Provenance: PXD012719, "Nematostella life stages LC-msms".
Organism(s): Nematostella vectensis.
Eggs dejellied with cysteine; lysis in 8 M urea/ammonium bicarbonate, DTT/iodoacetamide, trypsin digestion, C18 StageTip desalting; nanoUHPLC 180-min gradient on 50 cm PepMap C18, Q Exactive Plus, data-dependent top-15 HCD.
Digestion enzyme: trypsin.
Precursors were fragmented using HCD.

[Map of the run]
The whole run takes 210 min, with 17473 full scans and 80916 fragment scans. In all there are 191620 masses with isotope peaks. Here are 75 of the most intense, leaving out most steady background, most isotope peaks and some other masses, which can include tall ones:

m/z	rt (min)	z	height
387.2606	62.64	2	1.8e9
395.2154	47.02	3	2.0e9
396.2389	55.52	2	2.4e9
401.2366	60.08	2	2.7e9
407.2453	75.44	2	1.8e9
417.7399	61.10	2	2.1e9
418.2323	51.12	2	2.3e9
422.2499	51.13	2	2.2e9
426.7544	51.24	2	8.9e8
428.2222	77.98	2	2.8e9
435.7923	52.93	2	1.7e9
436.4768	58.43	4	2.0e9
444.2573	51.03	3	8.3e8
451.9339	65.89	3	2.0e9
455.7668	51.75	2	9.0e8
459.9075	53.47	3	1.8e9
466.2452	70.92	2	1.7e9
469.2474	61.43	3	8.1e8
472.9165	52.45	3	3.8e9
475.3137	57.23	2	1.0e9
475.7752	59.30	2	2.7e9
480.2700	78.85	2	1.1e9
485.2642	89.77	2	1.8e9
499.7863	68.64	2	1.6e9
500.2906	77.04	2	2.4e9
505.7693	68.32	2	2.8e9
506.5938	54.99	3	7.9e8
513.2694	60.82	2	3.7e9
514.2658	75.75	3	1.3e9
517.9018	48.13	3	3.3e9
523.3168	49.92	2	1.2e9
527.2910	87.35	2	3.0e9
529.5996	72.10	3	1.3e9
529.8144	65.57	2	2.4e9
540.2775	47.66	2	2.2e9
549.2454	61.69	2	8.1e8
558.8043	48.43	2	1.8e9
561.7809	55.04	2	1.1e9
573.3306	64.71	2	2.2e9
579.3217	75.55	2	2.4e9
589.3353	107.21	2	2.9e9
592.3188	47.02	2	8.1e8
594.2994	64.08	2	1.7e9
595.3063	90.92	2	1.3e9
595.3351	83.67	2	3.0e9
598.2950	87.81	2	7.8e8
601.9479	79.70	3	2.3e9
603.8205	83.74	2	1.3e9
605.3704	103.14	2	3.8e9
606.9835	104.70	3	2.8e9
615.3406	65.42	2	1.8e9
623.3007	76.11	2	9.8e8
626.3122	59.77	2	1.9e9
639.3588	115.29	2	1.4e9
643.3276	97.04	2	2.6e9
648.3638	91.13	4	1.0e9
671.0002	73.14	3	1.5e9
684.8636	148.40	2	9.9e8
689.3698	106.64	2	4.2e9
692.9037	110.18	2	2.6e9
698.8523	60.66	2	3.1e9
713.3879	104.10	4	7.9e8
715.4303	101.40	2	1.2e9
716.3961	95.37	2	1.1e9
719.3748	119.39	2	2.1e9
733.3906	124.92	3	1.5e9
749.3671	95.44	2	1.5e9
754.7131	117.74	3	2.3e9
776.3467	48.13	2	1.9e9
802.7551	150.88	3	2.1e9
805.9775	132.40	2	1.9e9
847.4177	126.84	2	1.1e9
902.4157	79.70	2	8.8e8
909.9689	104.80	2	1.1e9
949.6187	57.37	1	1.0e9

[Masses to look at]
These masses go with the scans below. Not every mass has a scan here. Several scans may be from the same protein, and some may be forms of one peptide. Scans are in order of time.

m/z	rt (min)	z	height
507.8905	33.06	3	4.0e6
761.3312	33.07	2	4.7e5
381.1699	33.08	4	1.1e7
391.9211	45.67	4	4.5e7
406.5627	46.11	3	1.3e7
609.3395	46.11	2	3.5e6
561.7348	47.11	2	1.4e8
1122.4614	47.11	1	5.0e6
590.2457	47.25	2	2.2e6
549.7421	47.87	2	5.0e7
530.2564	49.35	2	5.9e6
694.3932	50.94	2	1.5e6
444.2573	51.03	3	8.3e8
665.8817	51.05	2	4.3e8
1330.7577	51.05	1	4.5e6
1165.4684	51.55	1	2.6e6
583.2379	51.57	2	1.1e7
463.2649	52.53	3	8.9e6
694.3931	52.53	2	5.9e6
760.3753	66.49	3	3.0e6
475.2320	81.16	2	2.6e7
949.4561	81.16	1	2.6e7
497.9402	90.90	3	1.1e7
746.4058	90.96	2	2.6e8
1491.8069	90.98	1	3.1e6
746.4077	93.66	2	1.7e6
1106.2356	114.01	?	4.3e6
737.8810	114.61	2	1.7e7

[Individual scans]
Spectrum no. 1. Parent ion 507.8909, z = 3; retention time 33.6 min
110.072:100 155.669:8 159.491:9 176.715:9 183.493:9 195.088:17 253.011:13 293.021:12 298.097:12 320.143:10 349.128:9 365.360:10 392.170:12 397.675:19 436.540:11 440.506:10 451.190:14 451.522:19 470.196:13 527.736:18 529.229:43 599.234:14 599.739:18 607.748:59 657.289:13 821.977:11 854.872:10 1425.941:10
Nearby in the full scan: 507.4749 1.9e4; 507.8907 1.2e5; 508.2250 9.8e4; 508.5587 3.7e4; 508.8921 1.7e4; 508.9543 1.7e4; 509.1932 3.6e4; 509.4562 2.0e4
ID: LGHC[+57.0215]PYHQHGC[+57.0215]R (0.99)
Ions assigned:
392.170: y3
529.229: y4
657.289: y5
397.675: y6^2+
527.736: y8^2+
607.748: y9^2+
451.190: y10^3+
470.196: y11^3+
599.234: y9-17^2+
195.088: internal-GH
298.097: internal-HC[+57.0215]
110.072: immonium H
451.522: y10^3+ iso1
599.739: y9-17^2+ iso1

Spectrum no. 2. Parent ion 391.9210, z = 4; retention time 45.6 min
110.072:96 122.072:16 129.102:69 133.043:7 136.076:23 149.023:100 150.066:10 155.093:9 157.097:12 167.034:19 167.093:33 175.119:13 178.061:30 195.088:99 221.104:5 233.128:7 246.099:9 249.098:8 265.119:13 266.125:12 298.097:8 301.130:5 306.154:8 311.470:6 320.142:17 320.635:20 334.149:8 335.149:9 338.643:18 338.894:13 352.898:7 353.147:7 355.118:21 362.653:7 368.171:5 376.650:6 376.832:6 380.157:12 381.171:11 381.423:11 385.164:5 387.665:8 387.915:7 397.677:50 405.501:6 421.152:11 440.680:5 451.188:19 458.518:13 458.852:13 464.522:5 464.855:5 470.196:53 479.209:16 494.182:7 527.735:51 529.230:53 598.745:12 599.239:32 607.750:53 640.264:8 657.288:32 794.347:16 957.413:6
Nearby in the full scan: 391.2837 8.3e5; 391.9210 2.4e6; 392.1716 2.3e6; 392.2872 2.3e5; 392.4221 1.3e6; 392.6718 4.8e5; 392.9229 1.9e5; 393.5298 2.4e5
Against scan 1, the neutral mass is about 43.00 Da heavier. The peaks in common include that scan's y4, y5, y6^2+, y8^2+, y9^2+, y10^3+ and y11^3+.
ID: [+43.0058]-LGHC[+57.0215]PYHQHGC[+57.0215]R (0.80)
Ions assigned:
175.119: y1
335.149: y2
529.230: y4
265.119: y4^2+
657.288: y5
794.347: y6
397.677: y6^2+
957.413: y7
479.209: y7^2+
527.735: y8^2+
607.750: y9^2+
405.501: y9^3+
451.188: y10^3+
338.643: y10^4+
470.196: y11^3+
352.898: y11^4+
157.097: b1
640.264: y5-17
320.635: y5-17^2+
599.239: y9-17^2+
129.102: a1
387.665: p-17^4+
167.093: internal-GH-28
195.088: internal-GH
266.125: internal-HQ
298.097: internal-HC[+57.0215]
301.130: internal-YH
355.118: internal-GHC[+57.0215]
421.152: internal-C[+57.0215]PY
110.072: immonium H
133.043: immonium C(cam)
136.076: immonium Y
338.894: y10^4+ iso1
353.147: y11^4+ iso1
387.915: p-17^4+ iso1

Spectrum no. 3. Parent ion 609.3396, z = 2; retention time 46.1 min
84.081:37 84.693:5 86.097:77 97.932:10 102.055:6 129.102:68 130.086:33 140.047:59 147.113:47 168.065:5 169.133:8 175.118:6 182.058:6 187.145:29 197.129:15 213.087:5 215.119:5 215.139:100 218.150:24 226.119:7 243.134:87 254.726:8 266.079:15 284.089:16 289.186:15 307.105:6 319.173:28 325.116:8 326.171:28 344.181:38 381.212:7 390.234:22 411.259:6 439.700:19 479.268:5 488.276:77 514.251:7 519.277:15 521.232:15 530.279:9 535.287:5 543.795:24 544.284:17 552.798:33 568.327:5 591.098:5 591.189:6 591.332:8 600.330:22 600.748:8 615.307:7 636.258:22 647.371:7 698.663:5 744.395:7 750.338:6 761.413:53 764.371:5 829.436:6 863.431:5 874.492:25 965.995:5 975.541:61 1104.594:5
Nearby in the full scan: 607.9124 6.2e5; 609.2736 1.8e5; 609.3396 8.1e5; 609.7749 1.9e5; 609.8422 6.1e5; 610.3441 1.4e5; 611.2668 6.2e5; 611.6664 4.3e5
ID: LETINKETAAK (0.99)
Ions assigned:
147.113: y1
218.150: y2
289.186: y3
390.234: y4
519.277: y5
647.371: y6
761.413: y7
381.212: y7^2+
874.492: y8
975.541: y9
488.276: y9^2+
1104.594: y10
552.798: y10^2+
243.134: b2
344.181: b3
129.102: y1-18
130.086: y1-17
479.268: y9-18^2+
543.795: y10-18^2+
544.284: y10-17^2+
326.171: b3-18
215.139: a2
600.330: p-18^2+
84.081: immonium K-17
86.097: immonium L/I
102.055: immonium E

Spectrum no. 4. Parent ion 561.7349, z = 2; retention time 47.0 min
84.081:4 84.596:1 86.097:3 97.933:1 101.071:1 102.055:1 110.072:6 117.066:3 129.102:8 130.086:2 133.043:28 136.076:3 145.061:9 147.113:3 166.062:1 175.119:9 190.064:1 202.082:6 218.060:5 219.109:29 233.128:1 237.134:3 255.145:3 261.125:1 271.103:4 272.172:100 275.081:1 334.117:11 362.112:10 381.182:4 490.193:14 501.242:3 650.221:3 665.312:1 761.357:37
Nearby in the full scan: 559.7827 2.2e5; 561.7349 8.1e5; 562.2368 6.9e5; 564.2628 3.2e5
ID: SGGC[+57.0215]PYNDPR (0.99)
Ions assigned:
175.119: y1
272.172: y2
501.242: y4
761.357: y6
381.182: y6^2+
145.061: b2
202.082: b3
362.112: b4
255.145: y2-17
117.066: a2
334.117: a4
190.064: internal-GC[+57.0215]-28
218.060: internal-GC[+57.0215]
233.128: internal-PY-28
261.125: internal-PY
275.081: internal-GGC[+57.0215]
490.193: internal-PYND
133.043: immonium C(cam)
136.076: immonium Y

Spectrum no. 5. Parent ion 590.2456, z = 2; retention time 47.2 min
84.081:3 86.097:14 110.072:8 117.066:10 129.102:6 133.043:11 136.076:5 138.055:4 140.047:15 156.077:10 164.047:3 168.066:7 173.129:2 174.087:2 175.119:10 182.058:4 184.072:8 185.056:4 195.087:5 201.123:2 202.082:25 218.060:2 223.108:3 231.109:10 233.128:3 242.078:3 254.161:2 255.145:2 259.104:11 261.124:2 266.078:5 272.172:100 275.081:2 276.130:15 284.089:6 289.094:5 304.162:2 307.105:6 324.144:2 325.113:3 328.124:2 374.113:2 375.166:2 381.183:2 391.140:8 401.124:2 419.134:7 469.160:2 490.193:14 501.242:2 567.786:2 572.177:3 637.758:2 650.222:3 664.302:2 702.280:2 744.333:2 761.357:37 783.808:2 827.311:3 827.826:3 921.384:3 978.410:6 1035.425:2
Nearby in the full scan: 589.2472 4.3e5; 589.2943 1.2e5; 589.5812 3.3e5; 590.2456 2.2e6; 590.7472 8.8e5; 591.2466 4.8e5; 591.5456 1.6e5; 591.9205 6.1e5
Relative to scan 4, the neutral mass is about 57.02 Da heavier. The peaks in common include scan 4's y1, y2, y4, y6 and y6^2+. Moved by the same mass: scan 4's b2 to 202.082, b3 to 259.104, b4 to 419.134.
ID: [+57.0215]-SGGC[+57.0215]PYNDPR (0.85)
Ions assigned:
175.119: y1
272.172: y2
501.242: y4
664.302: y5
761.357: y6
381.183: y6^2+
921.384: y7
978.410: y8
1035.425: y9
202.082: b2
259.104: b3
419.134: b4
254.161: y2-18
255.145: y2-17
324.144: y5-17^2+
744.333: y6-17
184.072: b2-18
401.124: b4-18
117.066: a1
174.087: a2
231.109: a3
391.140: a4
218.060: internal-GC[+57.0215]
233.128: internal-PY-28
261.124: internal-PY
275.081: internal-GGC[+57.0215]
375.166: internal-PYN
490.193: internal-PYND
133.043: immonium C(cam)
136.076: immonium Y

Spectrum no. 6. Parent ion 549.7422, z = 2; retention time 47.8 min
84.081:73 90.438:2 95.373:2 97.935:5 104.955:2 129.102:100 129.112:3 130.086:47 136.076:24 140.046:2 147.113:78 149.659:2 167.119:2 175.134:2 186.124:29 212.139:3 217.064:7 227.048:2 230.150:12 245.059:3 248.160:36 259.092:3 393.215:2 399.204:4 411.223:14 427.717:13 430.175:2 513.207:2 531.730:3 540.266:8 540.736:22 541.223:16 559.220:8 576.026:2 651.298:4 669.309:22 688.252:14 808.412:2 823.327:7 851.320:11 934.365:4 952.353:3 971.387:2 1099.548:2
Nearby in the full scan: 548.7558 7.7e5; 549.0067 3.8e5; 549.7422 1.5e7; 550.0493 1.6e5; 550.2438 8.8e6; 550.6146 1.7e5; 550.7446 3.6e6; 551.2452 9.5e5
ID: C[+39.9949]TGKEEYTK (0.75)
Ions assigned:
147.113: y1
248.160: y2
411.223: y3
540.266: y4
669.309: y5
399.204: y6^2+
427.717: y7^2+
245.059: b2
430.175: b4
559.220: b5
851.320: b7
129.102: y1-18
130.086: y1-17
230.150: y2-18
393.215: y3-18
651.298: y5-18
227.048: b2-18
934.365: b8-18
217.064: a2
823.327: a7
540.736: p-18^2+
541.223: p-17^2+
186.124: internal-GK
259.092: internal-EE
84.081: immonium K-17
136.076: immonium Y

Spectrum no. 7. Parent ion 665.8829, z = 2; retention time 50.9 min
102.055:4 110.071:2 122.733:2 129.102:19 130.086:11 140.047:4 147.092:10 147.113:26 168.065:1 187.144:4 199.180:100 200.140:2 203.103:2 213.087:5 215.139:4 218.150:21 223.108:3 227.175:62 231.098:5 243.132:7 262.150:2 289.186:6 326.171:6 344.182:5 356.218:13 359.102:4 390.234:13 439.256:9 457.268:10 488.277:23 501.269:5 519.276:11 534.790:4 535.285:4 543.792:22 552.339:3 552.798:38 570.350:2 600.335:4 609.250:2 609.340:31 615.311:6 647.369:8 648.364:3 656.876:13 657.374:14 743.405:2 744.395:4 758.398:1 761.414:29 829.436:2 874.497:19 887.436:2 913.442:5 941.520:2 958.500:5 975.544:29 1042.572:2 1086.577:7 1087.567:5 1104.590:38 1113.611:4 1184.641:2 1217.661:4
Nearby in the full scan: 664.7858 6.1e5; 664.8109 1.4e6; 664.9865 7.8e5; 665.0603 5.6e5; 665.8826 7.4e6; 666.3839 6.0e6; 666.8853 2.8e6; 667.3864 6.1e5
Relative to scan 3, this peptide measures about 113.09 Da heavier. Shared peaks include that scan's y5, y6, y7, y8, y9, y9^2+, y10 and y10^2+. Moved by the same mass: that scan's b2 to 356.218 (b3 here), b3 to 457.268 (b4 here).
ID: LLETINKETAAK (0.99)
Ions assigned:
147.113: y1
218.150: y2
289.186: y3
390.234: y4
519.276: y5
647.369: y6
761.414: y7
874.497: y8
975.544: y9
488.277: y9^2+
1104.590: y10
552.798: y10^2+
1217.661: y11
609.340: y11^2+
227.175: b2
356.218: b3
457.268: b4
570.350: b5
941.520: b8
1042.572: b9
1113.611: b10
1184.641: b11
129.102: y1-18
130.086: y1-17
200.140: y2-18
501.269: y5-18
743.405: y7-18
744.395: y7-17
1086.577: y10-18
1087.567: y10-17
543.792: y10-18^2+
600.335: y11-18^2+
439.256: b4-18
552.339: b5-18
199.180: a2
656.876: p-18^2+
657.374: p-17^2+
187.144: internal-TI-28
203.103: internal-ET-28
213.087: internal-ET-18
215.139: internal-TI
231.098: internal-ET
243.132: internal-LE
326.171: internal-LET-18
344.182: internal-LET
102.055: immonium E

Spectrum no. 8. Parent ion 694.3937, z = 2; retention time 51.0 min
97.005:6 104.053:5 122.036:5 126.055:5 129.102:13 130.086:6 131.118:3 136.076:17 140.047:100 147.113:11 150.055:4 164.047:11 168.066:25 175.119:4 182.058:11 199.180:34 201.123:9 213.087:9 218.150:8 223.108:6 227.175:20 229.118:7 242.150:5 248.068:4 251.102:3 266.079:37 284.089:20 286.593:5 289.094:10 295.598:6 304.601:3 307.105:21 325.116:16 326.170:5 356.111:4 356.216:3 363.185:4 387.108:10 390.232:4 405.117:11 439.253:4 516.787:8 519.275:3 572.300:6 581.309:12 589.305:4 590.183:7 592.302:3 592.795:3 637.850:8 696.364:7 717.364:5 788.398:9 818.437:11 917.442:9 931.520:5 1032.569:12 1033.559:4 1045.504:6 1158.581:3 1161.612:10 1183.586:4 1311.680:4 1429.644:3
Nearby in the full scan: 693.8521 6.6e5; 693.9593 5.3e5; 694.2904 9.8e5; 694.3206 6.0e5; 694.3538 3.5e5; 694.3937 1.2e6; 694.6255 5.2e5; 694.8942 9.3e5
Relative to scan 7, this peptide measures about 57.02 Da heavier. Shared peaks include scan 7's b2, b3, y1, y2, y4 and y5. Shifted by that mass, divided by the ion's charge: scan 7's y7 to 818.437, y8 to 931.520, y9 to 1032.569, y9^2+ to 516.787, y10 to 1161.612.
ID: LLETINK[+57.0215]ETAAK (0.70)
Ions assigned:
147.113: y1
218.150: y2
390.232: y4
519.275: y5
818.437: y7
931.520: y8
1032.569: y9
516.787: y9^2+
1161.612: y10
581.309: y10^2+
637.850: y11^2+
227.175: b2
356.216: b3
129.102: y1-18
130.086: y1-17
201.123: y2-17
572.300: y10-18^2+
439.253: b4-18
199.180: a2

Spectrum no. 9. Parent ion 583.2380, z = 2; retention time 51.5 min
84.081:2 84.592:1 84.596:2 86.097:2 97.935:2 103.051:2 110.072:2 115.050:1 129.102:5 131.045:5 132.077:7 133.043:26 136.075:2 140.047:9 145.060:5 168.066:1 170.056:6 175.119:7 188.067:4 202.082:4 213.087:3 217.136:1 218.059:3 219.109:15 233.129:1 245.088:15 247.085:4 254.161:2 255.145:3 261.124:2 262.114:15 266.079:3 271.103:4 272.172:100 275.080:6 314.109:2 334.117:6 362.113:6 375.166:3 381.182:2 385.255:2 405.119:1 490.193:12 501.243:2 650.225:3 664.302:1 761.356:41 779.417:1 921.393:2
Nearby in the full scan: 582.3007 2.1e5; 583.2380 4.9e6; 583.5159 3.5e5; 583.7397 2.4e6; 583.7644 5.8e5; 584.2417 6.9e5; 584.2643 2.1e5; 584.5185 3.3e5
Against scan 5, this peptide measures about 14.02 Da lighter. Recurring here: scan 5's y1, y2, y4, y5, y6, y6^2+ and y7. Shifted by that mass: scan 5's b2 to 188.067, b3 to 245.088, b4 to 405.119.
ID: [+43.0058]-SGGC[+57.0215]PYNDPR (0.90)
Ions assigned:
175.119: y1
272.172: y2
501.243: y4
664.302: y5
761.356: y6
381.182: y6^2+
921.393: y7
131.045: b1
188.067: b2
245.088: b3
405.119: b4
254.161: y2-18
255.145: y2-17
170.056: b2-18
103.051: a1
115.050: internal-GG
213.087: internal-DP
218.059: internal-GC[+57.0215]
233.129: internal-PY-28
261.124: internal-PY
275.080: internal-GGC[+57.0215]
375.166: internal-PYN
490.193: internal-PYND
133.043: immonium C(cam)
136.075: immonium Y

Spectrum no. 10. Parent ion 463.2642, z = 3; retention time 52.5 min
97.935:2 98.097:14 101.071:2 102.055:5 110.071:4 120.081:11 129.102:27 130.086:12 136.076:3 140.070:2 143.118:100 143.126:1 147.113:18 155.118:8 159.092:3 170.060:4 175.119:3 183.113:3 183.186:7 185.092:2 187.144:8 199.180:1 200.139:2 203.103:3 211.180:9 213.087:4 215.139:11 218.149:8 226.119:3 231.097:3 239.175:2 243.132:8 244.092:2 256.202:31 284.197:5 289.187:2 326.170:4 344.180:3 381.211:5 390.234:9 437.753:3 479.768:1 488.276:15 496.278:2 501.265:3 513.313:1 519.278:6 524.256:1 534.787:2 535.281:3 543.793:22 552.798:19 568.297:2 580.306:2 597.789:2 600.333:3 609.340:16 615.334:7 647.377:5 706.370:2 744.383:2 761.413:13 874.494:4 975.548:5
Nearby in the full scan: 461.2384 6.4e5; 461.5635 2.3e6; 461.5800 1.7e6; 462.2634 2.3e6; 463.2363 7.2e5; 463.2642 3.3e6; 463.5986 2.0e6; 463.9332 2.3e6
Against scan 7, this peptide measures about 57.02 Da heavier. The peaks in common include scan 7's y5, y6, y7, y8, y9, y9^2+, y10^2+ and y11^2+. Shifted by that mass: scan 7's b2 to 284.197.
ID: [+57.0215]-LLETINKETAAK (0.85)
Ions assigned:
147.113: y1
218.149: y2
289.187: y3
390.234: y4
519.278: y5
647.377: y6
761.413: y7
381.211: y7^2+
874.494: y8
437.753: y8^2+
975.548: y9
488.276: y9^2+
552.798: y10^2+
609.340: y11^2+
284.197: b2
129.102: y1-18
130.086: y1-17
200.139: y2-18
501.265: y5-18
744.383: y7-17
479.768: y9-17^2+
543.793: y10-18^2+
600.333: y11-18^2+
496.278: b4-18
143.118: a1
256.202: a2
187.144: internal-TI-28
203.103: internal-ET-28
213.087: internal-ET-18
215.139: internal-TI
231.097: internal-ET
243.132: internal-LE
326.170: internal-LET-18
344.180: internal-LET
102.055: immonium E

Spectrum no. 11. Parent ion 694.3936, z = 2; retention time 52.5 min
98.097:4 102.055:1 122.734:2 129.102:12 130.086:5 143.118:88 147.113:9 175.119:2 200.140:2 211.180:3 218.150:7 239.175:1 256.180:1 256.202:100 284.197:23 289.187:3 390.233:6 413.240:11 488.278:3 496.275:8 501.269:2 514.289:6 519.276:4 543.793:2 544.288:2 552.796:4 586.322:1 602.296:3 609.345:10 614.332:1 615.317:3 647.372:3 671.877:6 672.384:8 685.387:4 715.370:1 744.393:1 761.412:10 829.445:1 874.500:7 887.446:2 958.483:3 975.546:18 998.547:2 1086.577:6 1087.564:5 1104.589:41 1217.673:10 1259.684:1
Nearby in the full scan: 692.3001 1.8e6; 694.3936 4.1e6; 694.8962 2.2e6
Same neutral mass as scan 10, at another charge and at about the same time. Recurring here: scan 10's y5, y6, y7, y8, y9, y9^2+, y10^2+ and y11^2+.
ID: [+57.0215]-LLETINKETAAK (0.75)
Ions assigned:
147.113: y1
218.150: y2
289.187: y3
390.233: y4
519.276: y5
647.372: y6
761.412: y7
874.500: y8
975.546: y9
488.278: y9^2+
1104.589: y10
552.796: y10^2+
1217.673: y11
609.345: y11^2+
284.197: b2
413.240: b3
514.289: b4
998.547: b8
129.102: y1-18
130.086: y1-17
200.140: y2-18
501.269: y5-18
744.393: y7-17
1086.577: y10-18
1087.564: y10-17
543.793: y10-18^2+
544.288: y10-17^2+
496.275: b4-18
143.118: a1
256.202: a2
685.387: p-18^2+
102.055: immonium E

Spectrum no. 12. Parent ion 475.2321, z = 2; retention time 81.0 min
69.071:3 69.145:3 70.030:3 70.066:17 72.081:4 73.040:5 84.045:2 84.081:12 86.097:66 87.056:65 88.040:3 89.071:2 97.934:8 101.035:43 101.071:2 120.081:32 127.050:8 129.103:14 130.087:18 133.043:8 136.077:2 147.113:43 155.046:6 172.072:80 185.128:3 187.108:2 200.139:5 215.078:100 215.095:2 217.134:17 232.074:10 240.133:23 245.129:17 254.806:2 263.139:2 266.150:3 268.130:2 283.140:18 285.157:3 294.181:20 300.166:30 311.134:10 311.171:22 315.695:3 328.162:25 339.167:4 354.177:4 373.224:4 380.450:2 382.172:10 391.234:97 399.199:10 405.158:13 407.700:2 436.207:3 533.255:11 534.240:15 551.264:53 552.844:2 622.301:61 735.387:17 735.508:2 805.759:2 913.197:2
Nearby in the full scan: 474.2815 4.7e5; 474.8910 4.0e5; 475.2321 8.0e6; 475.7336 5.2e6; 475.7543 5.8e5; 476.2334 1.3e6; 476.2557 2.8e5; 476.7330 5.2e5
ID: [+43.0058]-GNLAC[+57.0215]PFK (0.85)
Ions assigned:
147.113: y1
294.181: y2
391.234: y3
551.264: y4
622.301: y5
735.387: y6
101.035: b1
215.078: b2
328.162: b3
399.199: b4
129.103: y1-18
130.087: y1-17
373.224: y3-18
533.255: y4-18
534.240: y4-17
311.134: b3-17
382.172: b4-17
73.040: a1
300.166: a3
185.128: internal-LA
217.134: internal-PF-28
232.074: internal-AC[+57.0215]
245.129: internal-PF
405.158: internal-C[+57.0215]PF
70.066: immonium P
84.081: immonium K-17
86.097: immonium L/I
87.056: immonium N
120.081: immonium F
133.043: immonium C(cam)

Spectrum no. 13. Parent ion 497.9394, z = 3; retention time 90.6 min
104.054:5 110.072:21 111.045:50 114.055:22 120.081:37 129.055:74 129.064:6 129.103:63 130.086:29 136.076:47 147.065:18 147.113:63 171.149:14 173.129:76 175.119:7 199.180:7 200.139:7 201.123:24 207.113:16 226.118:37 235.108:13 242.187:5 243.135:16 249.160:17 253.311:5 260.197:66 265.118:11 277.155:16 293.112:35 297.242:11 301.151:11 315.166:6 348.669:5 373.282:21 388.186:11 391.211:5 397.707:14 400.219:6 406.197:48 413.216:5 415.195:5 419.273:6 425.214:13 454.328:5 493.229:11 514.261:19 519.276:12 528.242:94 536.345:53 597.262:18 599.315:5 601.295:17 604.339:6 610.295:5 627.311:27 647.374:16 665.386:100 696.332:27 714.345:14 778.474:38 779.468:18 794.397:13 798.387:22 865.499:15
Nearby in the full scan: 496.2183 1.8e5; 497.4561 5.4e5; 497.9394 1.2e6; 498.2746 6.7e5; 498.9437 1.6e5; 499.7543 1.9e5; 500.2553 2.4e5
ID: [+42.0106]-ANKGDVSIEYIIK (0.99)
Ions assigned:
147.113: y1
260.197: y2
373.282: y3
536.345: y4
665.386: y5
778.474: y6
865.499: y7
114.055: b1
413.216: b4
207.113: b4^2+
528.242: b5
627.311: b6
714.345: b7
129.103: y1-18
130.086: y1-17
242.187: y2-18
647.374: y5-18
610.295: b6-17
696.332: b7-18
348.669: b7-18^2+
599.315: a6
173.129: internal-SI-28
201.123: internal-SI
243.135: internal-IE
249.160: internal-YI-28
265.118: internal-EY-28
277.155: internal-YI
293.112: internal-EY
301.151: internal-KGD
388.186: internal-IEY-18
400.219: internal-KGDV
406.197: internal-IEY
415.195: internal-NKGD
493.229: internal-SIEY
136.076: immonium Y

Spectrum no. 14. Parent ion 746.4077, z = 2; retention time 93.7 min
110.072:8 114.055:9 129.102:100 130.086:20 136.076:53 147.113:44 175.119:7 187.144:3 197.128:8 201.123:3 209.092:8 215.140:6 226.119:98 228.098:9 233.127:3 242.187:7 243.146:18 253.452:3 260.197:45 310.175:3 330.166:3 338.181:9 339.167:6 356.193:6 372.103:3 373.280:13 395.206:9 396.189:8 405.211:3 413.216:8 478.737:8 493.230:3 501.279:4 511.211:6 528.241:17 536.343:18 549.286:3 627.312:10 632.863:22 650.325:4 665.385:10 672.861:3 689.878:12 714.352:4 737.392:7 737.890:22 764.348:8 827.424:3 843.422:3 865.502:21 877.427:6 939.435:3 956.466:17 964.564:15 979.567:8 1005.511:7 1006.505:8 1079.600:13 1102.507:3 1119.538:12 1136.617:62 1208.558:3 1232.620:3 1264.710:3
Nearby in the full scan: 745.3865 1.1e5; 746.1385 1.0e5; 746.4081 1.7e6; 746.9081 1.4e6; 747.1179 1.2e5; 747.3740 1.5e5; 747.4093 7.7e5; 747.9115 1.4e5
The same neutral mass as scan 13, in a different charge state, but 3 min later. The peaks in common include that scan's b6, b7, y1, y2, y3, y4, y5 and y7.
ID: [+42.0106]-ANKGDVSIEYIIK (0.99)
Ions assigned:
147.113: y1
260.197: y2
373.280: y3
536.343: y4
665.385: y5
865.502: y7
964.564: y8
1079.600: y9
1136.617: y10
1264.710: y11
632.863: y11^2+
689.878: y12^2+
114.055: b1
228.098: b2
356.193: b3
413.216: b4
528.241: b5
627.312: b6
714.352: b7
827.424: b8
956.466: b9
478.737: b9^2+
1119.538: b10
1232.620: b11
129.102: y1-18
130.086: y1-17
242.187: y2-18
338.181: b3-18
339.167: b3-17
395.206: b4-18
396.189: b4-17
511.211: b5-17
405.211: b8-18^2+
939.435: b9-17
1102.507: b10-17
737.392: p-18^2+
737.890: p-17^2+
201.123: internal-SI
243.146: internal-NK
330.166: internal-SIE
493.230: internal-SIEY
136.076: immonium Y

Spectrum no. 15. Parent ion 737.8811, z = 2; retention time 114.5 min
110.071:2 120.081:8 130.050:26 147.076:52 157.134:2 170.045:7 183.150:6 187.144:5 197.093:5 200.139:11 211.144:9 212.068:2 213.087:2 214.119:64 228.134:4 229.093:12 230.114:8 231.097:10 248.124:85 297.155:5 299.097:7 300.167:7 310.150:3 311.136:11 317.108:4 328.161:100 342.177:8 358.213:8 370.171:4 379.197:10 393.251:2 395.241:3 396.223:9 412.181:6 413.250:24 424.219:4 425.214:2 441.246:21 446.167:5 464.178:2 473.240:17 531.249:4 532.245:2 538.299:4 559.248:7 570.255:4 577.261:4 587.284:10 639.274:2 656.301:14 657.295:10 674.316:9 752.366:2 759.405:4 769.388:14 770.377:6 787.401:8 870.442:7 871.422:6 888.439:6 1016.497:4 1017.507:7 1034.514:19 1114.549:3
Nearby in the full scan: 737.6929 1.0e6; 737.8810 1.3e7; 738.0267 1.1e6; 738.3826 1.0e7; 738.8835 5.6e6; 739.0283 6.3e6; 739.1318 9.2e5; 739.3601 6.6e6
ID: VNNIPIFD[+57.0215]GSITQ (0.70)
Ions assigned:
147.076: y1
248.124: y2
1034.514: y9
214.119: b2
328.161: b3
441.246: b4
538.299: b5
1114.549: b10
130.050: y1-17
230.114: y2-18
231.097: y2-17
1016.497: y9-18
197.093: b2-17
310.150: b3-18
311.136: b3-17
424.219: b4-17
300.167: a3
413.250: a4
183.150: internal-IP-28
200.139: internal-NI-28
211.144: internal-IP
228.134: internal-NI
229.093: internal-NN
299.097: internal-D[+57.0215]GS-18
317.108: internal-D[+57.0215]GS
342.177: internal-NNI
358.213: internal-PIF
464.178: internal-FD[+57.0215]GS
587.284: internal-PIFD[+57.0215]G
674.316: internal-PIFD[+57.0215]GS
120.081: immonium F

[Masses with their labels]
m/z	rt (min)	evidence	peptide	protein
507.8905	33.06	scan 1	LGHC[+57.0215]PYHQHGC[+57.0215]R	Uncharacterized protein (A7T1D0)
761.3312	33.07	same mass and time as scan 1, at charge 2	LGHC[+57.0215]PYHQHGC[+57.0215]R	Uncharacterized protein (A7T1D0)
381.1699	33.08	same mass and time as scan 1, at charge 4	LGHC[+57.0215]PYHQHGC[+57.0215]R	Uncharacterized protein (A7T1D0)
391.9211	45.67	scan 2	[+43.0058]-LGHC[+57.0215]PYHQHGC[+57.0215]R (uncertain)	Uncharacterized protein (A7T1D0), if the peptide is right
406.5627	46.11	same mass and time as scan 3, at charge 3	LETINKETAAK	Uncharacterized protein (A7T1D0)
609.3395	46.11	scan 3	LETINKETAAK	Uncharacterized protein (A7T1D0)
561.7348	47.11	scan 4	SGGC[+57.0215]PYNDPR	Uncharacterized protein (A7T1D0)
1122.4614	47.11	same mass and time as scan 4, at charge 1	SGGC[+57.0215]PYNDPR	Uncharacterized protein (A7T1D0)
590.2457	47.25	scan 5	[+57.0215]-SGGC[+57.0215]PYNDPR	Uncharacterized protein (A7T1D0)
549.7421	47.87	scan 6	C[+39.9949]TGKEEYTK (uncertain)	Uncharacterized protein (A7T1D0), if the peptide is right
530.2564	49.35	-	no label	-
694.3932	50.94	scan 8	LLETINK[+57.0215]ETAAK (uncertain)	Uncharacterized protein (A7T1D0), if the peptide is right
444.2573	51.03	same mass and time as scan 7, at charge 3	LLETINKETAAK	Uncharacterized protein (A7T1D0)
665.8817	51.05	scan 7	LLETINKETAAK	Uncharacterized protein (A7T1D0)
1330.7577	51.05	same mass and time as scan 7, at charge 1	LLETINKETAAK	Uncharacterized protein (A7T1D0)
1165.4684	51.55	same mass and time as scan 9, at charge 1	[+43.0058]-SGGC[+57.0215]PYNDPR	Uncharacterized protein (A7T1D0)
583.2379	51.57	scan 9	[+43.0058]-SGGC[+57.0215]PYNDPR	Uncharacterized protein (A7T1D0)
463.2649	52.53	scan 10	[+57.0215]-LLETINKETAAK	Uncharacterized protein (A7T1D0)
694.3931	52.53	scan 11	[+57.0215]-LLETINKETAAK (uncertain)	Uncharacterized protein (A7T1D0), if the peptide is right
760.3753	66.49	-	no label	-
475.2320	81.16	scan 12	[+43.0058]-GNLAC[+57.0215]PFK	Uncharacterized protein (A7T1D0)
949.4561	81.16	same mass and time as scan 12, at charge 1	[+43.0058]-GNLAC[+57.0215]PFK	Uncharacterized protein (A7T1D0)
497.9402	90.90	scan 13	[+42.0106]-ANKGDVSIEYIIK	Uncharacterized protein (A7T1D0)
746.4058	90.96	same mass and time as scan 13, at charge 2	[+42.0106]-ANKGDVSIEYIIK	Uncharacterized protein (A7T1D0)
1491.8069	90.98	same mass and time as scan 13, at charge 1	[+42.0106]-ANKGDVSIEYIIK	Uncharacterized protein (A7T1D0)
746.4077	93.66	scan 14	[+42.0106]-ANKGDVSIEYIIK	Uncharacterized protein (A7T1D0)
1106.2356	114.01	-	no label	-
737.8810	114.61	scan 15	VNNIPIFD[+57.0215]GSITQ (uncertain)	a variant or close relative of Uncharacterized protein (A7T1D0), if the peptide is right

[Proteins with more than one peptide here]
- Scans 1, 3, 4, 5, 7, 9, 10, 12, 13 and 14: 6 peptides of Uncharacterized protein (NEMVEDRAFT_v1g248489, A7T1D0). These scans cover residues 2-14, 21-30, 46-53 and 85-108 of its 121 residues. Scans 2, 6, 8, 11 and 15 may belong here too.